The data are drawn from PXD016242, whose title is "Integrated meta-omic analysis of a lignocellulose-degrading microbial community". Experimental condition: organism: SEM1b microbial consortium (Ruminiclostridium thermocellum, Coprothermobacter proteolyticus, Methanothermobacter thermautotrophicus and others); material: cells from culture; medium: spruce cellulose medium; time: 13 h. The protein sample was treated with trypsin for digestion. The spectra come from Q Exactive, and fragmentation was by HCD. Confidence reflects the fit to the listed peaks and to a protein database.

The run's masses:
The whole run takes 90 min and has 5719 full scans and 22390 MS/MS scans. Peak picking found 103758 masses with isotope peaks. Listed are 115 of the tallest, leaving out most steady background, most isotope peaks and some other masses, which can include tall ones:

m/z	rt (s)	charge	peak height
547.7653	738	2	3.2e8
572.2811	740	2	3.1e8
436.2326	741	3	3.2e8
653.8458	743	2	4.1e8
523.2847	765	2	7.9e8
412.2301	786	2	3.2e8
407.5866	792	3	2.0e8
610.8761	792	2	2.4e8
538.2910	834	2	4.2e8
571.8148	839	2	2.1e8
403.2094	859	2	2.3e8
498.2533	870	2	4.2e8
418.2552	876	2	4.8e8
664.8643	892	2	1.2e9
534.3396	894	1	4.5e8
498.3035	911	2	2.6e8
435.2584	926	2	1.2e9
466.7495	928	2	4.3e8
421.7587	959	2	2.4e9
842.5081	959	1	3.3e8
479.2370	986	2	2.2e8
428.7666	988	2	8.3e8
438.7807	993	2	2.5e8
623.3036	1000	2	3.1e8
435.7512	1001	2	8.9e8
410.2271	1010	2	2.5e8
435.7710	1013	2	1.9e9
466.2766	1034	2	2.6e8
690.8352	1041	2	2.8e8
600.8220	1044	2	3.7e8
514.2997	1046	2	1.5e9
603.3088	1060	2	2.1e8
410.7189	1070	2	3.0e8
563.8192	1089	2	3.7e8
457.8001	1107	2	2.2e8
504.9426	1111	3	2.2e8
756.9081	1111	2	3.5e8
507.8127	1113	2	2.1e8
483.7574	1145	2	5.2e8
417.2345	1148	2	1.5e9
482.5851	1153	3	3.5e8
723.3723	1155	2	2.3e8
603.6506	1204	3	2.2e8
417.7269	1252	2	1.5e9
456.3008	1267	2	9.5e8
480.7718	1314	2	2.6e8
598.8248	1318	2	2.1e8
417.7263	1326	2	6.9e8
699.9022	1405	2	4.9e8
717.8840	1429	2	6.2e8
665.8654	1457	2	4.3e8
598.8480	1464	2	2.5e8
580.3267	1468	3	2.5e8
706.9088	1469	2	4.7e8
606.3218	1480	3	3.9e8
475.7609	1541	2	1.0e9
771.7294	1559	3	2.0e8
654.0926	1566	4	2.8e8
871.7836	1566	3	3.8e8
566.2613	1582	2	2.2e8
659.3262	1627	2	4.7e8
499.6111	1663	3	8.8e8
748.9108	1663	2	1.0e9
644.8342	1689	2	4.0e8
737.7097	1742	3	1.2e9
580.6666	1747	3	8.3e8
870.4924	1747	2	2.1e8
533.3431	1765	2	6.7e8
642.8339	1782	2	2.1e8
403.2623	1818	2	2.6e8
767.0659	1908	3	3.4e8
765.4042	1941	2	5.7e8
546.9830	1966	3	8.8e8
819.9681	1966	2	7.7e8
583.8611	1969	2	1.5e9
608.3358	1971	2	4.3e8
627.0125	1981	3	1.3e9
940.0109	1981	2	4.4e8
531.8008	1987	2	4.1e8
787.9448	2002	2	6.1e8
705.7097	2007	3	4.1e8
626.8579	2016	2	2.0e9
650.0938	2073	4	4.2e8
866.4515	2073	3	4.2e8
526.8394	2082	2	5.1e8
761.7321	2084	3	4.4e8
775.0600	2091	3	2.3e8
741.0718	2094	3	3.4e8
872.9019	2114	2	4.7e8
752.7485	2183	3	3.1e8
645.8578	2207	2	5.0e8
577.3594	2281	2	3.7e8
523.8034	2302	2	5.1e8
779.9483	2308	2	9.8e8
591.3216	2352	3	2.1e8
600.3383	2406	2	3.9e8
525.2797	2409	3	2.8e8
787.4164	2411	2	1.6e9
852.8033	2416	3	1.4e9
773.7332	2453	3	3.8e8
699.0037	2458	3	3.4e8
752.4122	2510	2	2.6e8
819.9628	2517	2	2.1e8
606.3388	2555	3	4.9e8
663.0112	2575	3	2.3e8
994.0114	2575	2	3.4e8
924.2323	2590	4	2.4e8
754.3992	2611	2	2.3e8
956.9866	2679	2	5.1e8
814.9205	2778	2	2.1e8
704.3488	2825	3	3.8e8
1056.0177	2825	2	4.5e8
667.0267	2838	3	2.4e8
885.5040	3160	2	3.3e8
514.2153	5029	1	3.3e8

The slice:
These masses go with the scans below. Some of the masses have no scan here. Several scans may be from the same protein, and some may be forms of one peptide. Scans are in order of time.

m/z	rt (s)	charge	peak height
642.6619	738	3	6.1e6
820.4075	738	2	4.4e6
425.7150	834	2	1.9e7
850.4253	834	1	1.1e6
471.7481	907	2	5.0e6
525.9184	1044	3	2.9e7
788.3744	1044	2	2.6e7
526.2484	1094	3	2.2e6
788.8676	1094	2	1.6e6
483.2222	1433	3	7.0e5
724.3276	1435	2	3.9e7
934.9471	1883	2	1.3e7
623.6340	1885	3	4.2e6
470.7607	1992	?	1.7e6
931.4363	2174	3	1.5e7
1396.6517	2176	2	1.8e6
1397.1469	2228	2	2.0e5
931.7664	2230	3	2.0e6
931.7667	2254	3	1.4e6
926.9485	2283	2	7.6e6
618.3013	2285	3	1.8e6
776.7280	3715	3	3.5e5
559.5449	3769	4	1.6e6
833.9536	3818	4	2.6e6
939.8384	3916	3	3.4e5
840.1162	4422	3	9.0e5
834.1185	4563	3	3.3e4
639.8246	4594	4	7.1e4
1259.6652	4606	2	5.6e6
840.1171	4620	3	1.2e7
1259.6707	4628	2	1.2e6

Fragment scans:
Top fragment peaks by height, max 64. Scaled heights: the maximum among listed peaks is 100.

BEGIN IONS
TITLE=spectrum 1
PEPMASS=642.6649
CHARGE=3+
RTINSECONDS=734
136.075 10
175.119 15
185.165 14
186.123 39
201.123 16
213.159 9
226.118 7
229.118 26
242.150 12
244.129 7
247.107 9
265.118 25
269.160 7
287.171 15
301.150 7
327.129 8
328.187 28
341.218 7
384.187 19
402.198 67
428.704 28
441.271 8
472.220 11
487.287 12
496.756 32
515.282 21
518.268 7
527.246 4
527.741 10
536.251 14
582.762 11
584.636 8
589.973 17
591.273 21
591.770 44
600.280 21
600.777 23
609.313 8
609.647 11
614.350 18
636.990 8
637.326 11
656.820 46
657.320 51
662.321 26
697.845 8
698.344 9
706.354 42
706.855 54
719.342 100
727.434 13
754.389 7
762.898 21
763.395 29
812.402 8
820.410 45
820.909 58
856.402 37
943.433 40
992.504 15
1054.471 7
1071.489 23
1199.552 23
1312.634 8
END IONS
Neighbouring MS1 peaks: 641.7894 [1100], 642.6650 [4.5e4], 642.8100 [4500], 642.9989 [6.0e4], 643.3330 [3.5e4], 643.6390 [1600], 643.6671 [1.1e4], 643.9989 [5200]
Plausible peptides: {"TGKDIVIQQSHGGSGSQAR": 0.99}
Ions assigned:
175.119: y1
185.165: IV-CO internal
186.123: GK internal
201.123: DI-CO internal
213.159: IV internal
229.118: DI internal
242.150: IQ internal
244.129: KD internal
269.160: b3-H2O
287.171: b3
301.150: GKD internal
328.187: DIV internal
341.218: VIQ internal
384.187: b4-H2O
402.198: b4
428.704: y9^2
441.271: DIVI internal
472.220: y10^2
487.287: a5
515.282: b5
518.268: y5
527.246: y11-H2O^2
527.741: y11-NH3^2
536.251: y11^2
589.973: y17^3
591.273: y12-H2O^2
591.770: y12-NH3^2
600.280: y12^2
600.777: y12^2 iso1
614.350: b6
636.990: prec-NH3^3
637.326: prec-NH3^3 iso1
656.820: y13^2
657.320: y13^2 iso1
662.321: y7
697.845: y14-NH3^2
698.344: y14-NH3^2 iso1
706.354: y14^2
706.855: y14^2 iso1
719.342: y8
727.434: b7
754.389: y15-NH3^2
762.898: y15^2
763.395: y15^2 iso1
820.410: y16^2
820.909: y16^2 iso1
856.402: y9
943.433: y10
1054.471: y11-NH3
1071.489: y11
1199.552: y12
1312.634: y13

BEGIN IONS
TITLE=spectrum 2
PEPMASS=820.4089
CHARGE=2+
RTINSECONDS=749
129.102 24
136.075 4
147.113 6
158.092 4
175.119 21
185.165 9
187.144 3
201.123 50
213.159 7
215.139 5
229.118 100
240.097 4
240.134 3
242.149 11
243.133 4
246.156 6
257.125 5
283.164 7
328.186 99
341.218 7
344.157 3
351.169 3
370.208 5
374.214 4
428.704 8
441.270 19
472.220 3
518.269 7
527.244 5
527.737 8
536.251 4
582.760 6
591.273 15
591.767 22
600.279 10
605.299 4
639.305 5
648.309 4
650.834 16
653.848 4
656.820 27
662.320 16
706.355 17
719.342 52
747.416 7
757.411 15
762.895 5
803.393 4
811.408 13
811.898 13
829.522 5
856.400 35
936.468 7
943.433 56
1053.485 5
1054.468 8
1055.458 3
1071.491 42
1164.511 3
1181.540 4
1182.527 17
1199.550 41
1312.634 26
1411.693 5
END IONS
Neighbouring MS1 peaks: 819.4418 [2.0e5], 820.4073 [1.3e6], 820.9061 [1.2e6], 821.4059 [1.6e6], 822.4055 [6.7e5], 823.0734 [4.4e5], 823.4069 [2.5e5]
Compared with scan 1, the neutral mass is about 286.17 Da lighter. The peaks in common include scan 1's y11, y11^2, y12, y12^2, y13, y13^2, y14^2 and y15^2. Moved by the same mass: scan 1's b5 to 229.118 (b2 here), b6 to 328.186 (b3 here), b7 to 441.270 (b4 here).
Plausible peptides: {"DIVIQQSHGGSGSQAR": 0.99}
Ions assigned:
158.092: y1-NH3
175.119: y1
185.165: IV-CO internal
201.123: a2
213.159: IV internal
229.118: b2
242.149: IQ internal
246.156: y2
257.125: QQ internal
328.186: b3
341.218: VIQ internal
344.157: QQS internal
351.169: y8-H2O^2
370.208: IQQ internal
374.214: y3
428.704: y9^2
441.270: b4
472.220: y10^2
518.269: y5
527.244: y11-H2O^2
527.737: y11-NH3^2
536.251: y11^2
591.273: y12-H2O^2
591.767: y12-NH3^2
600.279: y12^2
605.299: y6
648.309: y13-NH3^2
656.820: y13^2
662.320: y7
706.355: y14^2
719.342: y8
762.895: y15^2
811.408: prec-H2O^2
811.898: prec-NH3^2
856.400: y9
943.433: y10
1053.485: y11-H2O
1054.468: y11-NH3
1071.491: y11
1181.540: y12-H2O
1182.527: y12-NH3
1199.550: y12
1312.634: y13
1411.693: y14

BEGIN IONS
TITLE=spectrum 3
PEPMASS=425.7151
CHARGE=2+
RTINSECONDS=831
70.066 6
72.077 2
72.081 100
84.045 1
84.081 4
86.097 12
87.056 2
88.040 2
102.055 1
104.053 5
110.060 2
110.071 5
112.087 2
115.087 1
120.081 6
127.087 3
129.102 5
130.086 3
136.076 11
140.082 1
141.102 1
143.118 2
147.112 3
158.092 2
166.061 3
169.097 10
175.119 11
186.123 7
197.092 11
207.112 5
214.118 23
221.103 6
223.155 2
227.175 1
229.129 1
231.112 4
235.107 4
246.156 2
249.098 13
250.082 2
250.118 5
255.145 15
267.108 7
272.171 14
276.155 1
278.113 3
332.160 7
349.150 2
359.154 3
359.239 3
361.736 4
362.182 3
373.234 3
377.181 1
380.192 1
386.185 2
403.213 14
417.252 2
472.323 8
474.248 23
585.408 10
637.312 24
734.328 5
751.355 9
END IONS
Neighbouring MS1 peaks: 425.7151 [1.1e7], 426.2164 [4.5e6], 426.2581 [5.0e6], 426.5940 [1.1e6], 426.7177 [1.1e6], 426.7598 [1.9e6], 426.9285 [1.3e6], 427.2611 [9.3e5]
Plausible peptides: {"VNYAMPR": 0.99}
Ions assigned:
70.066: imm P
72.081: imm V
87.056: imm N
104.053: imm M
112.087: imm R-NH3
136.076: imm Y
158.092: y1-NH3
175.119: y1
186.123: a2
197.092: b2-NH3
207.112: YA-CO internal
214.118: b2
235.107: YA internal
250.118: NY-CO internal
255.145: y2-NH3
272.171: y2
278.113: NY internal
349.150: NYA internal
377.181: b3
386.185: y3-NH3
403.213: y3
474.248: y4
637.312: y5
734.328: y6-NH3
751.355: y6

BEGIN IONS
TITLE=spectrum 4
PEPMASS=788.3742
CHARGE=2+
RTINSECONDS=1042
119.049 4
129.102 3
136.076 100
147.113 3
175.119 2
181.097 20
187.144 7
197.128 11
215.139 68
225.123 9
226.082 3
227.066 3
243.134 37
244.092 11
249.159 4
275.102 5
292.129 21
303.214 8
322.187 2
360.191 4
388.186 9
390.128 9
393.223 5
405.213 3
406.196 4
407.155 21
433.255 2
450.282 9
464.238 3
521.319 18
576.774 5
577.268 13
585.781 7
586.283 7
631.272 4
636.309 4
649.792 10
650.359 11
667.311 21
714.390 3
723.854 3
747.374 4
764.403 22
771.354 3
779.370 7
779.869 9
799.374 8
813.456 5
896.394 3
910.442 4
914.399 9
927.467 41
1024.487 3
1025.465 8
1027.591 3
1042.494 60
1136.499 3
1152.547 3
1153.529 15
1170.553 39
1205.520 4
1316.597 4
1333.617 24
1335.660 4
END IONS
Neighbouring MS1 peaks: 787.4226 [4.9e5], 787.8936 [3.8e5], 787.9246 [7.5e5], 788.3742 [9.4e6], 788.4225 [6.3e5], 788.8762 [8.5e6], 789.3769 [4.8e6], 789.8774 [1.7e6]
Plausible peptides: {"ELYQDYNEAFRK": 0.99}
Ions assigned:
129.102: y1-H2O
136.076: imm Y
147.113: y1
215.139: a2
225.123: b2-H2O
243.134: b2
244.092: QD internal
292.129: YQ internal
303.214: y2
388.186: b3-H2O
405.213: LYQ internal
406.196: b3
407.155: YQD internal
433.255: y3-NH3
450.282: y3
464.238: y7^2
521.319: y4
576.774: y9-H2O^2
577.268: y9-NH3^2
585.781: y9^2
586.283: y9^2 iso1
631.272: b5-H2O
650.359: y5
667.311: y10^2
723.854: y11^2
747.374: y6-NH3
764.403: y6
779.370: prec-H2O^2
779.869: prec-H2O^2 iso1
910.442: y7-NH3
927.467: y7
1024.487: y8-H2O
1025.465: y8-NH3
1042.494: y8
1152.547: y9-H2O
1153.529: y9-NH3
1170.553: y9
1316.597: y10-NH3
1333.617: y10

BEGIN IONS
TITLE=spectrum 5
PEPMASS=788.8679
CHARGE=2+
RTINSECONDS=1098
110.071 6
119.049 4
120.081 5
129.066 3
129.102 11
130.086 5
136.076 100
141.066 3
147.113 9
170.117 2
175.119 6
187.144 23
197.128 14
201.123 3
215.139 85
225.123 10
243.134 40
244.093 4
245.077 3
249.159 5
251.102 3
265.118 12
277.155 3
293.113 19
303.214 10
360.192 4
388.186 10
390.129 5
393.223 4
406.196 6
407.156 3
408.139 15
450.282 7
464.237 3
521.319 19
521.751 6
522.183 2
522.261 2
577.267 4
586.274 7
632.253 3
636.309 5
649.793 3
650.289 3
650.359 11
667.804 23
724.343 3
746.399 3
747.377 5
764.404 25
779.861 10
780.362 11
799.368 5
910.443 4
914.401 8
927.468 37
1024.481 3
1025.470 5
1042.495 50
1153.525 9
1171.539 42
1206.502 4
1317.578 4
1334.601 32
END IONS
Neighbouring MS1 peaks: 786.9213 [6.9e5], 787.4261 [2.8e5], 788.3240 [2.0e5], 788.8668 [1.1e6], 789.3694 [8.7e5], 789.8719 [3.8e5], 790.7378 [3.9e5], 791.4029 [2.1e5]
Against scan 4, this peptide measures about 0.99 Da heavier. Recurring here: scan 4's y2, y3, y4, y5, y6, y7, y7^2 and y8. Shifted by that mass, divided by the ion's charge: that scan's y9 to 1171.539, y9^2 to 586.274, y10 to 1334.601, y10^2 to 667.804, y11^2 to 724.343.
Plausible peptides: {"ELYQ[Deamidated]DYNEAFRK": 0.99}
Ions assigned:
120.081: imm F
129.102: y1-H2O
130.086: y1-NH3
136.076: imm Y
147.113: y1
215.139: a2
225.123: b2-H2O
243.134: b2
244.093: NE internal
245.077: Q[Deamidated]D internal
249.159: LY-CO internal
265.118: YQ[Deamidated]-CO internal
277.155: LY internal
293.113: YQ[Deamidated] internal
303.214: y2
388.186: b3-H2O
406.196: b3
407.156: YNE internal
408.139: YQ[Deamidated]D internal
450.282: y3
464.237: y7^2
521.319: y4
521.751: y8^2
522.183: Q[Deamidated]DYN internal
577.267: y9-H2O^2
586.274: y9^2
632.253: b5-H2O
650.359: y5
667.804: y10^2
724.343: y11^2
746.399: y6-H2O
747.377: y6-NH3
764.404: y6
779.861: prec-H2O^2
780.362: prec-H2O^2 iso1
910.443: y7-NH3
927.468: y7
1024.481: y8-H2O
1025.470: y8-NH3
1042.495: y8
1153.525: y9-H2O
1171.539: y9
1317.578: y10-NH3
1334.601: y10

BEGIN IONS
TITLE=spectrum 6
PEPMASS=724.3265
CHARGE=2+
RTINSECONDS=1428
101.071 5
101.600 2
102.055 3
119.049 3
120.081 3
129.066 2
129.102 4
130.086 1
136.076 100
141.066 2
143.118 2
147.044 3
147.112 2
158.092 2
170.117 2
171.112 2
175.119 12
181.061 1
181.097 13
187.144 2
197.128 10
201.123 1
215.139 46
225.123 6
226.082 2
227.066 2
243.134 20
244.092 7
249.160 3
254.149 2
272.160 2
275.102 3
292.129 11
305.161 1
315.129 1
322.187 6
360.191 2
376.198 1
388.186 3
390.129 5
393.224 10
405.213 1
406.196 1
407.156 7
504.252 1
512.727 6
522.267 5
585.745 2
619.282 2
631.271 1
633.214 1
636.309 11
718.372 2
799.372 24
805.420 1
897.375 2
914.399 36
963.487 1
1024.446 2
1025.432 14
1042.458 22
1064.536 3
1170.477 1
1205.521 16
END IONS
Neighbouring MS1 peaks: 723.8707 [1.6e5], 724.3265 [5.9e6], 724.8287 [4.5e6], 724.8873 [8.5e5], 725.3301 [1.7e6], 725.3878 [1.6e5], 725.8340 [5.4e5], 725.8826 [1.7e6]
Against scan 4, this peptide measures about 128.10 Da lighter. Recurring here: that scan's b2 and b3. Shifted by that mass: that scan's y2 to 175.119 (y1 here), y3 to 322.187 (y2 here), y4 to 393.224 (y3 here), y5 to 522.267 (y4 here), y6 to 636.309 (y5 here).
Plausible peptides: {"ELYQDYNEAFR": 0.99}
Ions assigned:
101.071: imm Q
102.055: a1
120.081: imm F
136.076: imm Y
158.092: y1-NH3
175.119: y1
215.139: a2
225.123: b2-H2O
243.134: b2
244.092: QD internal
292.129: YQ internal
305.161: y2-NH3
315.129: NEA internal
322.187: y2
376.198: y3-NH3
388.186: b3-H2O
393.224: y3
405.213: LYQ internal
406.196: b3
407.156: YQD internal
504.252: y4-H2O
512.727: y8-H2O^2
522.267: y4
619.282: y5-NH3
631.271: b5-H2O
636.309: y5
799.372: y6
897.375: y7-NH3
914.399: y7
1024.446: y8-H2O
1025.432: y8-NH3
1042.458: y8
1205.521: y9

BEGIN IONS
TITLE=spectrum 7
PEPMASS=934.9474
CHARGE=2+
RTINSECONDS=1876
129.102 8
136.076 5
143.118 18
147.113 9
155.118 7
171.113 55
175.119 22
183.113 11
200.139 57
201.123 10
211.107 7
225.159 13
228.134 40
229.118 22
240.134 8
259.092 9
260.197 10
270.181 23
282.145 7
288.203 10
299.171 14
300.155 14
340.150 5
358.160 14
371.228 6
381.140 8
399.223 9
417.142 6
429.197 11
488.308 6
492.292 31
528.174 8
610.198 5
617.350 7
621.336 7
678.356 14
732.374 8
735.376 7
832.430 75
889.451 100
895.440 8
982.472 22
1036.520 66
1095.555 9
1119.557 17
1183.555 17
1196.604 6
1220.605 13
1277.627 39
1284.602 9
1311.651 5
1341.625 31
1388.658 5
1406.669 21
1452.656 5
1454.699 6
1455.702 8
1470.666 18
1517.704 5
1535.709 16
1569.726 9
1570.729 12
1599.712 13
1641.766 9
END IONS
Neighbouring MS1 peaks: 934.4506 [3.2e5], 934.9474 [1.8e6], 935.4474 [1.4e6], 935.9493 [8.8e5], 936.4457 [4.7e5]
Plausible peptides: {"VAVEEGTM[Oxidation]FGPGGEGFLR": 0.99}
Ions assigned:
143.118: a2
171.113: b2
175.119: y1
201.123: VE-CO internal
211.107: VE-H2O internal
229.118: VE internal
259.092: EE internal
270.181: b3
282.145: AVE-H2O internal
288.203: y2
300.155: AVE internal
340.150: VEE-H2O internal
358.160: VEE internal
371.228: a4
399.223: b4
429.197: AVEE internal
492.292: y4
621.336: y5
678.356: y6
735.376: y7
832.430: y8
889.451: y9
1036.520: y10
1119.557: y11-CH4SO
1183.555: y11
1220.605: y12-CH4SO
1277.627: y13-CH4SO
1284.602: y12
1341.625: y13
1406.669: y14-CH4SO
1452.656: y14-H2O
1470.666: y14
1535.709: y15-CH4SO
1599.712: y15

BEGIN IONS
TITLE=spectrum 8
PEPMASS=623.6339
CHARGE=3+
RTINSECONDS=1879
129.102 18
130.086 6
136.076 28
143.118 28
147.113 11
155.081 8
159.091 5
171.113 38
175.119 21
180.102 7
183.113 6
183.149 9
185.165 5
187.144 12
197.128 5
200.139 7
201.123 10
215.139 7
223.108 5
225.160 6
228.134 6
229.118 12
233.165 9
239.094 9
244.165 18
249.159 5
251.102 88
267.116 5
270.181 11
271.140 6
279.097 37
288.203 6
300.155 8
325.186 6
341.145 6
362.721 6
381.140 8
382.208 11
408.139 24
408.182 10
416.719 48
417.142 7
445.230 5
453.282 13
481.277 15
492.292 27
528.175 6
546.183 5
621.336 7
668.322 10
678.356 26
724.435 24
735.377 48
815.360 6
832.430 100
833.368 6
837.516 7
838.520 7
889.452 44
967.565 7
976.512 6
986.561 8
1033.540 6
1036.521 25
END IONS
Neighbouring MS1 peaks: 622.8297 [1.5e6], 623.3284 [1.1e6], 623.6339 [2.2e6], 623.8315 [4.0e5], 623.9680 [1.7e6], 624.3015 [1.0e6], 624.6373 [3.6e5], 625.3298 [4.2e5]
The same neutral mass as scan 7, in a different charge state and at about the same time. Shared peaks include that scan's y2, y4, y5, y6, y7, y8, y9 and y10.
Plausible peptides: {"VAVEEGTM[Oxidation]FGPGGEGFLR": 0.99}
Ions assigned:
143.118: a2
155.081: GP internal
171.113: b2
175.119: y1
201.123: VE-CO internal
229.118: VE internal
270.181: b3
288.203: y2
300.155: AVE internal
341.145: PGGE internal
416.719: y8^2
445.230: y9^2
492.292: y4
621.336: y5
668.322: b7-H2O
678.356: y6
735.377: y7
815.360: b8-H2O
832.430: y8
833.368: b8
889.452: y9
1036.521: y10

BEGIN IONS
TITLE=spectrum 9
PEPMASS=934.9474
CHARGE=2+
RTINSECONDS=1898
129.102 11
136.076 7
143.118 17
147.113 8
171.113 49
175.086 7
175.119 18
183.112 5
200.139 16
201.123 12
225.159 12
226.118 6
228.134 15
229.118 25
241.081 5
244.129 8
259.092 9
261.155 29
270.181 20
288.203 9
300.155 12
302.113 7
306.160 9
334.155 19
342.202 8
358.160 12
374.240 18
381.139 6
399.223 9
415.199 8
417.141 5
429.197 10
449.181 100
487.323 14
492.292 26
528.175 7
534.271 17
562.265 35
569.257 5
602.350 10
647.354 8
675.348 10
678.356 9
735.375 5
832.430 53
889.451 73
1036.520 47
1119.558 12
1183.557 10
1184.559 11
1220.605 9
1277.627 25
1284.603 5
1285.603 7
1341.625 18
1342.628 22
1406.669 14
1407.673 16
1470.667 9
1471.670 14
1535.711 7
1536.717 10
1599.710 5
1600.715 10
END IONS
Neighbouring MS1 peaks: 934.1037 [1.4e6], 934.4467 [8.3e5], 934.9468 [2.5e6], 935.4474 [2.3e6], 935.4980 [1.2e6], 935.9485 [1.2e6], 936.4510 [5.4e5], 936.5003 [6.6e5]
The same precursor as scan 7 and at about the same time. The peaks in common include scan 7's y8, y9, y10, y11, y12, y13, y14 and y15.
Plausible peptides: {"VAVEEGTM[Oxidation]FGPGGEGFLR": 0.99}
Ions assigned:
143.118: a2
171.113: b2
175.119: y1
270.181: b3
288.203: y2
300.155: AVE internal
358.160: VEE internal
399.223: b4
429.197: AVEE internal
449.181: M[Oxidation]FGP internal
492.292: y4
678.356: y6
735.375: y7
832.430: y8
889.451: y9
1036.520: y10
1119.558: y11-CH4SO
1183.557: y11
1184.559: b13-CH4SO
1220.605: y12-CH4SO
1277.627: y13-CH4SO
1284.603: y12
1285.603: y12 iso1
1341.625: y13
1342.628: y13 iso1
1406.669: y14-CH4SO
1407.673: y14-CH4SO iso1
1470.667: y14
1471.670: y14 iso1
1535.711: y15-CH4SO
1536.717: y15-CH4SO iso1
1599.710: y15
1600.715: y15 iso1

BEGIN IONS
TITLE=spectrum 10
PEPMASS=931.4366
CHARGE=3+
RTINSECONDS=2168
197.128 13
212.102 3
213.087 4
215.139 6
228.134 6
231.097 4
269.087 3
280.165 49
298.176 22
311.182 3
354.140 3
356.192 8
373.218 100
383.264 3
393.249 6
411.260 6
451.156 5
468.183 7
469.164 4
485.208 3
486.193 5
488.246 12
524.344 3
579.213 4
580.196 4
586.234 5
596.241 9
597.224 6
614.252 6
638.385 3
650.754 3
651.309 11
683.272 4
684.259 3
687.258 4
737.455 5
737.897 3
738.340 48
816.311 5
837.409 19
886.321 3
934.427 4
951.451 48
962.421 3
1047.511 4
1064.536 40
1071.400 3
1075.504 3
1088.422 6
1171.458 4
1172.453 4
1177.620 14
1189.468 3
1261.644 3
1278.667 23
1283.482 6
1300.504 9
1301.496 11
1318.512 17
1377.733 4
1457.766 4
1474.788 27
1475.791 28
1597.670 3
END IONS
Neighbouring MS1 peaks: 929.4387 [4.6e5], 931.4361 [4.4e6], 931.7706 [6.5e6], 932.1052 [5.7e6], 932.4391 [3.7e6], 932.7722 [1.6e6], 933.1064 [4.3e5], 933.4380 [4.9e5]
Plausible peptides: {"EAGNNQSDSGQTEPVTILNVSYDPTR": 0.99}
Ions assigned:
197.128: PV internal
213.087: DP internal
215.139: TI internal
228.134: LN internal
231.097: TE internal
280.165: PVT-H2O internal
298.176: PVT internal
354.140: b4-H2O
356.192: y3-NH3
373.218: y3
411.260: PVTI internal
468.183: b5-H2O
469.164: b5-NH3
486.193: b5
488.246: y4
524.344: PVTIL internal
596.241: b6-H2O
597.224: b6-NH3
614.252: b6
638.385: PVTILN internal
651.309: y5
683.272: b7-H2O
684.259: b7-NH3
737.897: y13^2
738.340: y6
816.311: b8
837.409: y7
886.321: b9-NH3
934.427: y8-NH3
951.451: y8
1047.511: y9-NH3
1064.536: y9
1071.400: b11-NH3
1088.422: b11
1171.458: b12-H2O
1172.453: b12-NH3
1177.620: y10
1189.468: b12
1261.644: y11-NH3
1278.667: y11
1300.504: b13-H2O
1301.496: b13-NH3
1318.512: b13
1377.733: y12
1457.766: y13-NH3
1474.788: y13
1475.791: y13 iso1
1597.670: b16-H2O

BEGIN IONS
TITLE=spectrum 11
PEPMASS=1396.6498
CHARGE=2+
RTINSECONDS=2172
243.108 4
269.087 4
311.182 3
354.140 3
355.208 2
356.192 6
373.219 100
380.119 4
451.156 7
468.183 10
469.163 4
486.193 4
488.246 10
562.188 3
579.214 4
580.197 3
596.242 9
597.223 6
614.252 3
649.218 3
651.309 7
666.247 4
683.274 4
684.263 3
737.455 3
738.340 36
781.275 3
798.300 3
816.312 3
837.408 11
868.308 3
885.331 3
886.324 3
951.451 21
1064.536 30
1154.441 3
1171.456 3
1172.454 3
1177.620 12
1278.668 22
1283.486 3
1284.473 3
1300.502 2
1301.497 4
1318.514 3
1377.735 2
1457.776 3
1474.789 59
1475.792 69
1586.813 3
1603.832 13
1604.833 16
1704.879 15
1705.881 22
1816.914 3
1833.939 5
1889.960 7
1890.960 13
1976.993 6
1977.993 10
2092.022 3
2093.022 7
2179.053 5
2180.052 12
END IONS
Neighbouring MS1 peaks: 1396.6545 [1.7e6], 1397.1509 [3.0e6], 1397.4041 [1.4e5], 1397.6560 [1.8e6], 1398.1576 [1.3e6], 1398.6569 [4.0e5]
Same neutral mass as scan 10, in a different charge state and at about the same time. Recurring here: that scan's y6, y7, y8, y9, y10, y11, y12 and y13.
Plausible peptides: {"EAGNNQSDSGQTEPVTILNVSYDPTR": 0.99}
Ions assigned:
243.108: NQ internal
354.140: b4-H2O
355.208: y3-H2O
356.192: y3-NH3
373.219: y3
468.183: b5-H2O
469.163: b5-NH3
486.193: b5
488.246: y4
596.242: b6-H2O
597.223: b6-NH3
614.252: b6
651.309: y5
683.274: b7-H2O
684.263: b7-NH3
738.340: y6
798.300: b8-H2O
816.312: b8
837.408: y7
885.331: b9-H2O
886.324: b9-NH3
951.451: y8
1064.536: y9
1171.456: b12-H2O
1172.454: b12-NH3
1177.620: y10
1278.668: y11
1300.502: b13-H2O
1301.497: b13-NH3
1318.514: b13
1377.735: y12
1474.789: y13
1475.792: y13 iso1
1586.813: y14-NH3
1603.832: y14
1604.833: y14 iso1
1704.879: y15
1705.881: y15 iso1
1889.960: y17
1890.960: y17 iso1
1976.993: y18
1977.993: y18 iso1
2092.022: y19
2093.022: y19 iso1
2179.053: y20
2180.052: y20 iso1

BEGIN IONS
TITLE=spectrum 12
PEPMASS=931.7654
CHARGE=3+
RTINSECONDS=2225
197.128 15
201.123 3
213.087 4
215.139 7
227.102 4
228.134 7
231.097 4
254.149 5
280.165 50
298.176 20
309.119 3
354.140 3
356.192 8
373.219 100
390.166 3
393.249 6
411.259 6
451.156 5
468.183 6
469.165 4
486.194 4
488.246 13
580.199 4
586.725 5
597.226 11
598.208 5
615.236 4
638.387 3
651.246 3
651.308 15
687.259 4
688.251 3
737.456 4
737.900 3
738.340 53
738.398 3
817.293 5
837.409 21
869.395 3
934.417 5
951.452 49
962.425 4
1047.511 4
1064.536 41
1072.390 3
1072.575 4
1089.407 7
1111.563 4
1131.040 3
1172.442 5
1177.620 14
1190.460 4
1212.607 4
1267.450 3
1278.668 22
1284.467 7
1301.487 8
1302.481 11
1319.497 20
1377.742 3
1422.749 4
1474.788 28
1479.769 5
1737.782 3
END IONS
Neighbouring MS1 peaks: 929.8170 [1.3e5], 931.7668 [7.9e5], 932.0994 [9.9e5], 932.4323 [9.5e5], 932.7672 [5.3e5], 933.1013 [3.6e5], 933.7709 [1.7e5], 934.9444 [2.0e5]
Compared with scan 10, the neutral mass is about 0.99 Da heavier. Recurring here: scan 10's y7, y8, y9, y10, y11, y12, y13 and y13^2. Shifted by that mass: scan 10's b6 to 615.236, b8 to 817.293, b11 to 1089.407, b12 to 1190.460, b13 to 1319.497.
Plausible peptides: {"EAGNNQ[Deamidated]SDSGQTEPVTILNVSYDPTR": 0.99}
Ions assigned:
197.128: PV internal
201.123: VT internal
213.087: DP internal
215.139: TI internal
227.102: EP internal
228.134: LN internal
231.097: TE internal
280.165: PVT-H2O internal
298.176: PVT internal
354.140: b4-H2O
356.192: y3-NH3
373.219: y3
411.259: PVTI internal
468.183: b5-H2O
469.165: b5-NH3
486.194: b5
488.246: y4
597.226: b6-H2O
598.208: b6-NH3
615.236: b6
638.387: PVTILN internal
651.308: y5
737.900: y13^2
738.340: y6
738.398: y13^2 iso1
817.293: b8
837.409: y7
934.417: y8-NH3
951.452: y8
1047.511: y9-NH3
1064.536: y9
1072.390: b11-NH3
1089.407: b11
1172.442: b12-H2O
1177.620: y10
1190.460: b12
1278.668: y11
1301.487: b13-H2O
1302.481: b13-NH3
1319.497: b13
1377.742: y12
1474.788: y13

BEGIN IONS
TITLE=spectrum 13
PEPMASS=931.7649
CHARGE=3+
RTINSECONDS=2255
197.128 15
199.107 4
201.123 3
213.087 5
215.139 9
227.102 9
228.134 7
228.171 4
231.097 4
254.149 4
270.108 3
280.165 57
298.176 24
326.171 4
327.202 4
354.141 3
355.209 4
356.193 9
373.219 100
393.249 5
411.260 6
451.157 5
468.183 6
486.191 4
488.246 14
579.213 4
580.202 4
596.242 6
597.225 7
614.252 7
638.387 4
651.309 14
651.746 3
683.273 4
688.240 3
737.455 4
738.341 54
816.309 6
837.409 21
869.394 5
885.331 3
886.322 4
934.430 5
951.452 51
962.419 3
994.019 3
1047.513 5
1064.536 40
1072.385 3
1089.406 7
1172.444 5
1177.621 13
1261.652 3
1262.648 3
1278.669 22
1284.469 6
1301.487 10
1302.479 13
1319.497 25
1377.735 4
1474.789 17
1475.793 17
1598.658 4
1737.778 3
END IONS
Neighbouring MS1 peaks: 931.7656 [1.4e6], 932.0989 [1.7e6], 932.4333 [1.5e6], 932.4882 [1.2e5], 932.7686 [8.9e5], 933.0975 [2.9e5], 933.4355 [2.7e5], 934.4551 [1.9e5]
Same precursor as scan 12. A modification may sit on another residue here, which would move the fragments between the two sites. Recurring here: that scan's y6, y7, y8, y9, y10, y11, y12 and y13.
Plausible peptides: {"EAGNNQSDSGQ[Deamidated]TEPVTILNVSYDPTR": 0.95}
Ions assigned:
197.128: PV internal
199.107: PT internal
201.123: VT internal
213.087: DP internal
215.139: TI internal
227.102: EP internal
228.134: LN internal
231.097: Q[Deamidated]T internal
280.165: PVT-H2O internal
298.176: PVT internal
326.171: EPV internal
327.202: LNV internal
354.141: b4-H2O
355.209: y3-H2O
356.193: y3-NH3
373.219: y3
411.260: PVTI internal
468.183: b5-H2O
486.191: b5
488.246: y4
596.242: b6-H2O
597.225: b6-NH3
614.252: b6
638.387: PVTILN internal
651.309: y5
683.273: b7-H2O
738.341: y6
816.309: b8
837.409: y7
885.331: b9-H2O
886.322: b9-NH3
934.430: y8-NH3
951.452: y8
1047.513: y9-NH3
1064.536: y9
1072.385: b11-NH3
1089.406: b11
1172.444: b12-H2O
1177.621: y10
1261.652: y11-NH3
1262.648: y11-NH3 iso1
1278.669: y11
1301.487: b13-H2O
1302.479: b13-NH3
1319.497: b13
1377.735: y12
1474.789: y13
1475.793: y13 iso1
1598.658: b16-H2O

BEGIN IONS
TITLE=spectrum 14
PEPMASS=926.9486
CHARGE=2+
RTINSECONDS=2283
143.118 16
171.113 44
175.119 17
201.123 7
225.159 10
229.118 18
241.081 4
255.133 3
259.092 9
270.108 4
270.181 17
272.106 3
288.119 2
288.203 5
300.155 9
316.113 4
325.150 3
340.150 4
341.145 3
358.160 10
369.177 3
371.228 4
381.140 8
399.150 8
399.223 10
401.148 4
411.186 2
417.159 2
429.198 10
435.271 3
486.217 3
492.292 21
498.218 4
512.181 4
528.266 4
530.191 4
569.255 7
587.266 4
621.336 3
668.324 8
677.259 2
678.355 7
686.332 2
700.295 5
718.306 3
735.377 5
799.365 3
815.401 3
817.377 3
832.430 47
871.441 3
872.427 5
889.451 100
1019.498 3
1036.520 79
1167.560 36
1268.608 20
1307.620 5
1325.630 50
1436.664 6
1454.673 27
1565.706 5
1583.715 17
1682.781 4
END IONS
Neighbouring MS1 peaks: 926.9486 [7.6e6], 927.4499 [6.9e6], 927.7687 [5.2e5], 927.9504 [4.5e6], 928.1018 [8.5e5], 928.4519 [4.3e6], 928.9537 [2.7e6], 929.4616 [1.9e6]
Relative to scan 8, the neutral mass is about 16.00 Da lighter. Shared peaks include that scan's y2, y4, y5, y6, y7, y8, y9 and y10. Moved by the same mass: scan 8's b8 to 817.377.
Plausible peptides: {"VAVEEGTMFGPGGEGFLR": 0.99}
Ions assigned:
143.118: a2
171.113: b2
175.119: y1
201.123: VE-CO internal
229.118: VE internal
241.081: EE-H2O internal
259.092: EE internal
270.108: EGT-H2O internal
270.181: b3
288.119: EGT internal
288.203: y2
300.155: AVE internal
316.113: EEG internal
340.150: VEE-H2O internal
341.145: PGGE internal
358.160: VEE internal
371.228: a4
399.223: b4
417.159: EEGT internal
429.198: AVEE internal
435.271: y3
492.292: y4
528.266: b5
621.336: y5
668.324: b7-H2O
678.355: y6
686.332: b7
735.377: y7
799.365: b8-H2O
815.401: y8-NH3
817.377: b8
832.430: y8
871.441: y9-H2O
872.427: y9-NH3
889.451: y9
1019.498: y10-NH3
1036.520: y10
1167.560: y11
1268.608: y12
1307.620: y13-H2O
1325.630: y13
1436.664: y14-H2O
1454.673: y14
1583.715: y15
1682.781: y16

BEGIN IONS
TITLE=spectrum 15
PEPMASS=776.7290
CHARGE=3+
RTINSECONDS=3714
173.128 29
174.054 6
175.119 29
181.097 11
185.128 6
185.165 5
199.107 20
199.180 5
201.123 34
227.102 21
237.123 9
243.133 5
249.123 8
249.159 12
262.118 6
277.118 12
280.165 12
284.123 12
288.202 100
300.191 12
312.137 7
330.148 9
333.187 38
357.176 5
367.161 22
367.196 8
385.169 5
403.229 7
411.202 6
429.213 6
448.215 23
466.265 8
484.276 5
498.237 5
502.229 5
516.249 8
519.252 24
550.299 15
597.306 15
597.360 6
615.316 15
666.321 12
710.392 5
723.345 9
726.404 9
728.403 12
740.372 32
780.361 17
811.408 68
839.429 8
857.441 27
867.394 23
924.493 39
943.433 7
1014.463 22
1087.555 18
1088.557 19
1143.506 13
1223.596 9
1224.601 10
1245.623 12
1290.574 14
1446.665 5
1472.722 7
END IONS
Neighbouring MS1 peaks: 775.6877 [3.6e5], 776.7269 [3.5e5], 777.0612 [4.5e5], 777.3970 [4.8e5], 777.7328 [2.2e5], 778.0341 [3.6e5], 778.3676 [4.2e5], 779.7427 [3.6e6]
Plausible peptides: {"MPTVSVIEPEGTYLAW[Trp->Kynurenin]FDIR": 0.90}
Ions assigned:
173.128: TV-CO internal
175.119: y1
181.097: PT-H2O internal
185.128: LA internal
199.107: PT internal
201.123: TV internal
227.102: EP internal
243.133: IE internal
262.118: AW[Trp->Kynurenin] internal
284.123: PEG internal
288.202: y2
300.191: SVI internal
312.137: b3-H2O
330.148: b3
385.169: PEGT internal
403.229: y3
411.202: b4-H2O
429.213: b4
484.276: PTVSV internal
498.237: b5-H2O
516.249: b5
550.299: y4
597.306: b6-H2O
597.360: PTVSVI internal
615.316: b6
710.392: b7-H2O
723.345: y5-NH3
728.403: b7
740.372: y5
811.408: y6
839.429: b8-H2O
857.441: b8
924.493: y7
1087.555: y8
1088.557: y8 iso1
1223.596: b12-H2O
1224.601: b12-H2O iso1
1245.623: y10

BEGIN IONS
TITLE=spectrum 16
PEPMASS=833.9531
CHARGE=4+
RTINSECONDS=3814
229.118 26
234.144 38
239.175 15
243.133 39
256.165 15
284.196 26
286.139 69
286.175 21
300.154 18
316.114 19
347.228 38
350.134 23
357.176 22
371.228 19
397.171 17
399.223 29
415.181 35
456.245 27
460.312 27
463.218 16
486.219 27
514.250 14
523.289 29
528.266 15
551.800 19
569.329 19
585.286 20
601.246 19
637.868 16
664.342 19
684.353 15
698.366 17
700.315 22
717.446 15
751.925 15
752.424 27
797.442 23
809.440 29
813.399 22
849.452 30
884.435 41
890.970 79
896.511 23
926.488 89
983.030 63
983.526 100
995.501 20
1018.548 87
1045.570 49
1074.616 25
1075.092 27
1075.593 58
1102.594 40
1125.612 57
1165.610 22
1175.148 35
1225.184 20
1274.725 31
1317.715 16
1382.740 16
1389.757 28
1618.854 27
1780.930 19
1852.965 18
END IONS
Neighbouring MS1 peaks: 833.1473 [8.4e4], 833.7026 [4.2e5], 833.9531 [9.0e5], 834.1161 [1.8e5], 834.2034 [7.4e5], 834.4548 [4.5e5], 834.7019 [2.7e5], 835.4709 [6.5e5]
Plausible peptides: {"AVIDGLEADVVTLALAYDIDSINKN[Deamidated]KEILSK isolated at M+1": 0.50, "AVIDGLEADVVTLALAYDIDSIN[Deamidated]KNKEILSK isolated at M+1": 0.40}
Ions assigned, taking the likeliest candidate:
229.118: ID internal
234.144: y2
243.133: LE internal
256.165: ALA internal
284.196: b3
286.139: IDG internal
286.175: y5-H2O^2
300.154: GLE internal
316.114: EAD internal
347.228: y3
350.134: AYD internal
371.228: a4
399.223: b4
415.181: DGLE internal
456.245: b5
460.312: y4
463.218: LAYD internal
569.329: b6
637.868: y11^2
698.366: b7
717.446: y6
751.925: y13^2
752.424: y13^2 iso1
809.440: y14^2
884.435: b9
890.970: y15^2
926.488: y16^2
983.030: y17^2
983.526: y17^2 iso1
1018.548: y18^2
1074.616: y9
1075.092: y19^2
1075.593: y19^2 iso1
1125.612: y20^2
1165.610: b12-H2O
1175.148: y21^2
1274.725: y11
1317.715: y24^2
1389.757: y12
1780.930: y15

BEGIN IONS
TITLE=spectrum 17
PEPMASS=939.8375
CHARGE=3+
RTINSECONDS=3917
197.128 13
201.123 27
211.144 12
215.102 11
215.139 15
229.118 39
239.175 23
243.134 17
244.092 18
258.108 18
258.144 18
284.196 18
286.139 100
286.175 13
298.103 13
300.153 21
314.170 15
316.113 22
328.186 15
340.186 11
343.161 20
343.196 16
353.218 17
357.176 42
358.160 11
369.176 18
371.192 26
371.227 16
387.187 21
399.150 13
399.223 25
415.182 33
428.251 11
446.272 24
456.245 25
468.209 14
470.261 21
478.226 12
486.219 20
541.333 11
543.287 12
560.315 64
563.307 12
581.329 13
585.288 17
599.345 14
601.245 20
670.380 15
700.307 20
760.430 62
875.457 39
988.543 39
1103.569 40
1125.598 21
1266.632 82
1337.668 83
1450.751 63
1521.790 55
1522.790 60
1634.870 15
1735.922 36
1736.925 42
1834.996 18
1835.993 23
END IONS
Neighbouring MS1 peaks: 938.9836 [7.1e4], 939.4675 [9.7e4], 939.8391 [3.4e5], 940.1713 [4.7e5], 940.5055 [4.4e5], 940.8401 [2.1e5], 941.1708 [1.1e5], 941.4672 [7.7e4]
Plausible peptides: {"AVIDGLEADVVTLALAYDIDSINK[Carbamidomethyl]NK": 0.65, "AVIDGLEADVVTLALAYDIDSINKNK[Carbamidomethyl]": 0.05}
Positional isomers that this scan does not fully resolve.
Ions assigned, taking the likeliest candidate:
197.128: TL-H2O internal
201.123: VT internal
215.102: DV internal
215.139: TL internal
229.118: ID internal
243.134: LE internal
284.196: b3
286.139: IDG internal
286.175: TLA internal
298.103: EAD-H2O internal
300.153: GLE internal
314.170: LEA internal
316.113: EAD internal
328.186: VID internal
371.192: GLEA internal
371.227: a4
399.223: b4
415.182: DGLE internal
428.251: a5
446.272: y3
456.245: b5
543.287: y4-NH3
560.315: y4
760.430: y6
875.457: y7
988.543: y8
1103.569: y9
1266.632: y10
1337.668: y11
1450.751: y12
1521.790: y13
1522.790: y13 iso1
1634.870: y14
1735.922: y15
1736.925: y15 iso1
1834.996: y16
1835.993: y16 iso1

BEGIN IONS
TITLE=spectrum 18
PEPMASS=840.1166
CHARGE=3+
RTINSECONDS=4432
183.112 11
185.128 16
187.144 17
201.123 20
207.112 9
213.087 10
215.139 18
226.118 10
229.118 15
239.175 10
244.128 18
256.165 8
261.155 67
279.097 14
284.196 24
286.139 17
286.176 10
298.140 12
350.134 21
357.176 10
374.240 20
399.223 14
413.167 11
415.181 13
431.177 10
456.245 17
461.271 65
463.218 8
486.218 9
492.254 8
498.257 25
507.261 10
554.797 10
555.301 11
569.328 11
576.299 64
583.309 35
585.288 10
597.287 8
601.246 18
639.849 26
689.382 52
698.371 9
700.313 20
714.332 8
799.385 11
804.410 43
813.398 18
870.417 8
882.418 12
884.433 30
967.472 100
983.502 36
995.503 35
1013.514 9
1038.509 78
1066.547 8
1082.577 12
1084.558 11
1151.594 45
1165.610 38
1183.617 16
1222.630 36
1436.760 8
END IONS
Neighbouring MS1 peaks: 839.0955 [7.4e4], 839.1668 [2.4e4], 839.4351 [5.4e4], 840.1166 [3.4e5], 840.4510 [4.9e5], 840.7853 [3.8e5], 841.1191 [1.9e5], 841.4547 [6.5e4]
Plausible peptides: {"AVIDGLEADVVTLALAYDIDSINK": 0.98}
Ions assigned:
183.112: VT-H2O internal
185.128: LA internal
187.144: TL-CO internal
201.123: VT internal
215.139: TL internal
229.118: ID internal
244.128: y2-NH3
256.165: ALA internal
261.155: y2
279.097: YD internal
284.196: b3
286.139: IDG internal
286.176: TLA internal
350.134: AYD internal
374.240: y3
399.223: b4
415.181: DGLE internal
431.177: DIDS internal
456.245: b5
461.271: y4
463.218: LAYD internal
569.328: b6
576.299: y5
689.382: y6
698.371: b7
804.410: y7
884.433: b9
967.472: y8
983.502: b10
1038.509: y9
1082.577: b11
1151.594: y10
1165.610: b12-H2O
1183.617: b12
1222.630: y11
1436.760: y13

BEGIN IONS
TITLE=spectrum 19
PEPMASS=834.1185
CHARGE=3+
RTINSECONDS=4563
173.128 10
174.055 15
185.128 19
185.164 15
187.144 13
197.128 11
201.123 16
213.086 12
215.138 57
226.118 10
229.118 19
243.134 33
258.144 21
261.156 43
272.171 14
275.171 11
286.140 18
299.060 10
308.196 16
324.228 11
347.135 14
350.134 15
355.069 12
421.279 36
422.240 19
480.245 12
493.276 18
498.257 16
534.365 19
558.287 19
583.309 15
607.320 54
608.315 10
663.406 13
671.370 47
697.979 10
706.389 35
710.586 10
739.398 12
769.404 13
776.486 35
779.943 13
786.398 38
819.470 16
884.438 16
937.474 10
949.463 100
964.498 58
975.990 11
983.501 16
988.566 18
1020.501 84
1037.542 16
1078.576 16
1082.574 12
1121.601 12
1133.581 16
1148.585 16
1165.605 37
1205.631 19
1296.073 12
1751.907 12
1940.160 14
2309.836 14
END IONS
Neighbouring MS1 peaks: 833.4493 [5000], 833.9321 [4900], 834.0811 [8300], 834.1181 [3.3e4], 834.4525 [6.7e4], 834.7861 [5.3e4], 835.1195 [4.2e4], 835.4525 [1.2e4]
Plausible peptides: {"AVIDGLEADVVTLALAYDIDS[Dehydrated]INK": 0.50, "AVIDGLEADVVTLALAYDID[Dehydrated]SINK": 0.40}
Positional isomers that this scan does not fully resolve.
Ions assigned, taking the likeliest candidate:
261.156: y2
286.140: IDG internal
350.134: AYD internal
558.287: y5
671.370: y6
769.404: b8
786.398: y7
884.438: b9
949.463: y8
983.501: b10
1020.501: y9
1082.574: b11
1133.581: y10
1165.605: y22^2

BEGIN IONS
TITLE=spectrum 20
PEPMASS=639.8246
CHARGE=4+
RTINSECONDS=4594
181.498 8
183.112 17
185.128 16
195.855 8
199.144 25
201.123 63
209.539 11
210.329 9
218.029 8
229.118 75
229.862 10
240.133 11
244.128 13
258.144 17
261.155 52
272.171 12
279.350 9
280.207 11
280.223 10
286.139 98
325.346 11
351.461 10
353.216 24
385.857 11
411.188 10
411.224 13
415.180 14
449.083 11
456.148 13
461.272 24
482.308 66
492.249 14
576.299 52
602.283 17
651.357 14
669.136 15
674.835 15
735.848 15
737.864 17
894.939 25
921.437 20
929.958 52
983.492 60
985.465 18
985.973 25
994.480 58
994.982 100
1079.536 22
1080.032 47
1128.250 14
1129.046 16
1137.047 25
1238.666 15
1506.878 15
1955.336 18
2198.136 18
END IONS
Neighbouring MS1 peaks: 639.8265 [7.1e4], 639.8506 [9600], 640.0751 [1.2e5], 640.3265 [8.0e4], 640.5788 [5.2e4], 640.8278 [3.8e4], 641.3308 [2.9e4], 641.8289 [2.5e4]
Plausible peptides: {"AVIDGLEADVVTLALAYDIDSINK with a calcium ion in place of two protons (+37.947 Da); the site is not settled": 0.40}
Ions assigned:
244.128: y2-NH3
261.155: y2
286.139: IDG internal
415.180: DGLE internal
461.272: y4
576.299: y5
737.864: y13^2
921.437: y17-NH3^2
929.958: y17^2
985.973: y18-NH3^2
994.480: y18^2
994.982: y18^2 iso1
1079.536: y20^2
1080.032: y20^2 iso1
1137.047: y21^2

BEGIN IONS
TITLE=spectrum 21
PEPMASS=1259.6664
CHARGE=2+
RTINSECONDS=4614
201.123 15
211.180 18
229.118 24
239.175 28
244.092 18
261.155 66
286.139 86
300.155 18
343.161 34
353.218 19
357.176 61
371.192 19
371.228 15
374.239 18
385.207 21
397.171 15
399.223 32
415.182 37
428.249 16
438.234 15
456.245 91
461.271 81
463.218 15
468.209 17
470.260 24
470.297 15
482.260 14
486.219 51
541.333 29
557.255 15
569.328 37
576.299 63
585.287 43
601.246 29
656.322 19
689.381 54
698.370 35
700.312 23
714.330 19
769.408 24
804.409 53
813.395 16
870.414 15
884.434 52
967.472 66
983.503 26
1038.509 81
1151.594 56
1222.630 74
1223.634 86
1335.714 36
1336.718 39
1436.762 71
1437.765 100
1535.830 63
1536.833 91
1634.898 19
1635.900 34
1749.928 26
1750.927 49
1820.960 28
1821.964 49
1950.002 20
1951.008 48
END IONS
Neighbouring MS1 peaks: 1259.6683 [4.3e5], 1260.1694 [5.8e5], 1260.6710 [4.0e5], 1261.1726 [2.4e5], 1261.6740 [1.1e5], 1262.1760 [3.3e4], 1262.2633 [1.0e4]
The same neutral mass as scan 18, at another charge, but 3 min later. The peaks in common include that scan's y5, y6, y7, y8, y9, y10, y11 and y13.
Plausible peptides: {"AVIDGLEADVVTLALAYDIDSINK": 0.98}
Ions assigned:
201.123: VT internal
229.118: ID internal
261.155: y2
286.139: IDG internal
300.155: GLE internal
371.192: GLEA internal
371.228: a4
374.239: y3
385.207: VIDG internal
399.223: b4
415.182: DGLE internal
428.249: a5
438.234: b5-H2O
456.245: b5
461.271: y4
463.218: LAYD internal
541.333: a6
569.328: b6
576.299: y5
689.381: y6
698.370: b7
769.408: b8
804.409: y7
884.434: b9
967.472: y8
983.503: b10
1038.509: y9
1151.594: y10
1222.630: y11
1223.634: y11 iso1
1335.714: y12
1336.718: y12 iso1
1436.762: y13
1437.765: y13 iso1
1535.830: y14
1536.833: y14 iso1
1634.898: y15
1635.900: y15 iso1
1749.928: y16
1750.927: y16 iso1
1820.960: y17
1821.964: y17 iso1
1950.002: y18

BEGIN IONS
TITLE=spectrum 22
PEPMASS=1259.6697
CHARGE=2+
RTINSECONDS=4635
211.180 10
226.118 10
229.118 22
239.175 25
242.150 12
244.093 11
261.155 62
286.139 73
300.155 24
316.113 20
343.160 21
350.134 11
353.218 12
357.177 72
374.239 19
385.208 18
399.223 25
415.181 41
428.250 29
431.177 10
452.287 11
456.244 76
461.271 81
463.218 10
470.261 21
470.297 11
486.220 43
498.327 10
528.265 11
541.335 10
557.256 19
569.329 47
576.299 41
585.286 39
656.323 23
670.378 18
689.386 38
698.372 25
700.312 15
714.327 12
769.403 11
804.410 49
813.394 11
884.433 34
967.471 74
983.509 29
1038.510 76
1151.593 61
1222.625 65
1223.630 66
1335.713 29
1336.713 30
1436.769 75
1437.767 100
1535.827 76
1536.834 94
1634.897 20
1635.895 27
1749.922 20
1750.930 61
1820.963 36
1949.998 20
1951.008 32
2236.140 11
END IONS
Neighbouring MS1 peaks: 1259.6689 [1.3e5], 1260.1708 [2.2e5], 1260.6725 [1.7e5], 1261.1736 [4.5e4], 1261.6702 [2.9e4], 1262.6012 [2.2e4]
Same neutral mass as scan 18, at another charge, but 3 min later. Shared peaks include scan 18's y5, y6, y7, y8, y9, y10, y11 and y13.
Plausible peptides: {"AVIDGLEADVVTLALAYDIDSINK": 0.98}
Ions assigned:
229.118: ID internal
261.155: y2
286.139: IDG internal
300.155: GLE internal
316.113: EAD internal
350.134: AYD internal
374.239: y3
385.208: VIDG internal
399.223: b4
415.181: DGLE internal
428.250: a5
431.177: DIDS internal
456.244: b5
461.271: y4
463.218: LAYD internal
541.335: a6
569.329: b6
576.299: y5
670.378: a7
689.386: y6
698.372: b7
769.403: b8
804.410: y7
884.433: b9
967.471: y8
983.509: b10
1038.510: y9
1151.593: y10
1222.625: y11
1223.630: y11 iso1
1335.713: y12
1336.713: y12 iso1
1436.769: y13
1437.767: y13 iso1
1535.827: y14
1536.834: y14 iso1
1634.897: y15
1635.895: y15 iso1
1749.922: y16
1820.963: y17
1949.998: y18
1951.008: y18 iso1

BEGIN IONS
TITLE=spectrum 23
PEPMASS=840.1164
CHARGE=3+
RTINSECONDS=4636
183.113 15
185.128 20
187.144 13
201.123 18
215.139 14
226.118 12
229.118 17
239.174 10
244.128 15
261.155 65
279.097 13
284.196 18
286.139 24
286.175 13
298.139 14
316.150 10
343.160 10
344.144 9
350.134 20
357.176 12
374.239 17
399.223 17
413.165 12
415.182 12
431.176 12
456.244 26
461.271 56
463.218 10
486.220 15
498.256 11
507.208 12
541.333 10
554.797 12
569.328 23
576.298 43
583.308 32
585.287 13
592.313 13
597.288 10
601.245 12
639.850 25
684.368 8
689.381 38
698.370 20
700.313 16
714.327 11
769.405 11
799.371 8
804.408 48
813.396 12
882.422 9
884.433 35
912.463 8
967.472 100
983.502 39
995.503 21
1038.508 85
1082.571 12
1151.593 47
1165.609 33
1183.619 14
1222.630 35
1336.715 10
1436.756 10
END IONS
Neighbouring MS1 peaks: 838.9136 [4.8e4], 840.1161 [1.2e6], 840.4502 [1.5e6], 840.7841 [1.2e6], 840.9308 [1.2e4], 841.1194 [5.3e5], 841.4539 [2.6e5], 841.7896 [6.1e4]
Same precursor as scan 18, but 3 min later. The peaks in common include that scan's y5, y6, y7, y8, y9, y10, y11 and y13.
Plausible peptides: {"AVIDGLEADVVTLALAYDIDSINK": 0.99}
Ions assigned:
183.113: VT-H2O internal
185.128: LA internal
187.144: TL-CO internal
201.123: VT internal
215.139: TL internal
229.118: ID internal
244.128: y2-NH3
261.155: y2
279.097: YD internal
284.196: b3
286.139: IDG internal
286.175: TLA internal
298.139: IDS-H2O internal
316.150: IDS internal
344.144: DID internal
350.134: AYD internal
374.239: y3
399.223: b4
415.182: DGLE internal
431.176: DIDS internal
456.244: b5
461.271: y4
463.218: LAYD internal
507.208: YDID internal
541.333: a6
569.328: b6
576.298: y5
689.381: y6
698.370: b7
769.405: b8
804.408: y7
884.433: b9
967.472: y8
983.502: b10
1038.508: y9
1082.571: b11
1151.593: y10
1165.609: b12-H2O
1183.619: b12
1222.630: y11
1436.756: y13

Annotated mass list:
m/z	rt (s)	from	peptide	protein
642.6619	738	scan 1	TGKDIVIQQSHGGSGSQAR	Sulfate ABC transporter, periplasmic sulfate-binding protein (A3DIF4)
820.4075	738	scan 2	DIVIQQSHGGSGSQAR	Sulfate ABC transporter, periplasmic sulfate-binding protein (A3DIF4)
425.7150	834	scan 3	VNYAMPR	cysteine-S-conjugate beta-lyase (B5Y668)
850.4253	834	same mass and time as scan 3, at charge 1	VNYAMPR	cysteine-S-conjugate beta-lyase (B5Y668)
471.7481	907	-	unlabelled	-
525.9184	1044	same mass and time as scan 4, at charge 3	ELYQDYNEAFRK	Sulfate ABC transporter, periplasmic sulfate-binding protein (A3DIF4)
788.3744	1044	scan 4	ELYQDYNEAFRK	Sulfate ABC transporter, periplasmic sulfate-binding protein (A3DIF4)
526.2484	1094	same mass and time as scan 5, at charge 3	ELYQ[Deamidated]DYNEAFRK	Sulfate ABC transporter, periplasmic sulfate-binding protein (A3DIF4)
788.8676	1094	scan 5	ELYQ[Deamidated]DYNEAFRK	Sulfate ABC transporter, periplasmic sulfate-binding protein (A3DIF4)
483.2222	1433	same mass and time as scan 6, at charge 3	ELYQDYNEAFR	Sulfate ABC transporter, periplasmic sulfate-binding protein (A3DIF4)
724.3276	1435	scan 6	ELYQDYNEAFR	Sulfate ABC transporter, periplasmic sulfate-binding protein (A3DIF4)
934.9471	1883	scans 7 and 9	VAVEEGTM[Oxidation]FGPGGEGFLR	cysteine-S-conjugate beta-lyase (B5Y668)
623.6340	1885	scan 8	VAVEEGTM[Oxidation]FGPGGEGFLR	cysteine-S-conjugate beta-lyase (B5Y668)
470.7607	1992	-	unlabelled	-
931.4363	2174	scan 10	EAGNNQSDSGQTEPVTILNVSYDPTR	Sulfate ABC transporter, periplasmic sulfate-binding protein (A3DIF4)
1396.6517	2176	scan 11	EAGNNQSDSGQTEPVTILNVSYDPTR	Sulfate ABC transporter, periplasmic sulfate-binding protein (A3DIF4)
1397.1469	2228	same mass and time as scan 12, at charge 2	EAGNNQ[Deamidated]SDSGQTEPVTILNVSYDPTR	Sulfate ABC transporter, periplasmic sulfate-binding protein (A3DIF4)
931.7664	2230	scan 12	EAGNNQ[Deamidated]SDSGQTEPVTILNVSYDPTR	Sulfate ABC transporter, periplasmic sulfate-binding protein (A3DIF4)
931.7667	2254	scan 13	EAGNNQSDSGQ[Deamidated]TEPVTILNVSYDPTR	Sulfate ABC transporter, periplasmic sulfate-binding protein (A3DIF4)
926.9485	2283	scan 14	VAVEEGTMFGPGGEGFLR	cysteine-S-conjugate beta-lyase (B5Y668)
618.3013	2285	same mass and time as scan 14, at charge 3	VAVEEGTMFGPGGEGFLR	cysteine-S-conjugate beta-lyase (B5Y668)
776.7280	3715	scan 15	MPTVSVIEPEGTYLAW[Trp->Kynurenin]FDIR	cysteine-S-conjugate beta-lyase (B5Y668)
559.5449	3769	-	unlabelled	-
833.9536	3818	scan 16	AVIDGLEADVVTLALAYDIDSINKN[Deamidated]KEILSK isolated at M+1 (uncertain)	Sulfate ABC transporter, periplasmic sulfate-binding protein (A3DIF4)
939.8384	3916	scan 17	AVIDGLEADVVTLALAYDIDSINK[Carbamidomethyl]NK (uncertain)	Sulfate ABC transporter, periplasmic sulfate-binding protein (A3DIF4), if the peptide is right
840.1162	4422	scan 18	AVIDGLEADVVTLALAYDIDSINK	Sulfate ABC transporter, periplasmic sulfate-binding protein (A3DIF4)
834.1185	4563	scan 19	AVIDGLEADVVTLALAYDIDS[Dehydrated]INK (site uncertain)	Sulfate ABC transporter, periplasmic sulfate-binding protein (A3DIF4)
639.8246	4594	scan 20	AVIDGLEADVVTLALAYDIDSINK plus a calcium ion in place of two protons (+37.947 Da), site not determined (only a guess)	Sulfate ABC transporter, periplasmic sulfate-binding protein (A3DIF4), if the peptide is right
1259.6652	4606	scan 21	AVIDGLEADVVTLALAYDIDSINK	Sulfate ABC transporter, periplasmic sulfate-binding protein (A3DIF4)
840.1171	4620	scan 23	AVIDGLEADVVTLALAYDIDSINK	Sulfate ABC transporter, periplasmic sulfate-binding protein (A3DIF4)
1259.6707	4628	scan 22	AVIDGLEADVVTLALAYDIDSINK	Sulfate ABC transporter, periplasmic sulfate-binding protein (A3DIF4)

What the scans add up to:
- Scans 1, 2, 4, 5, 6, 10, 11, 12, 13, 16, 18, 19, 21, 22 and 23: 7 peptides of Sulfate ABC transporter, periplasmic sulfate-binding protein (Cthe_2531, A3DIF4, Acetivibrio thermocellus). These scans cover residues 33-70 and 76-125 of its 356 residues. Scans 17 and 20 may belong here too.
- Scans 3, 7, 8, 9, 14 and 15: 3 peptides of cysteine-S-conjugate beta-lyase (COPRO5265_1490, B5Y668, Coprothermobacter proteolyticus). These scans cover residues 314-333 and 352-376 of its 391 residues.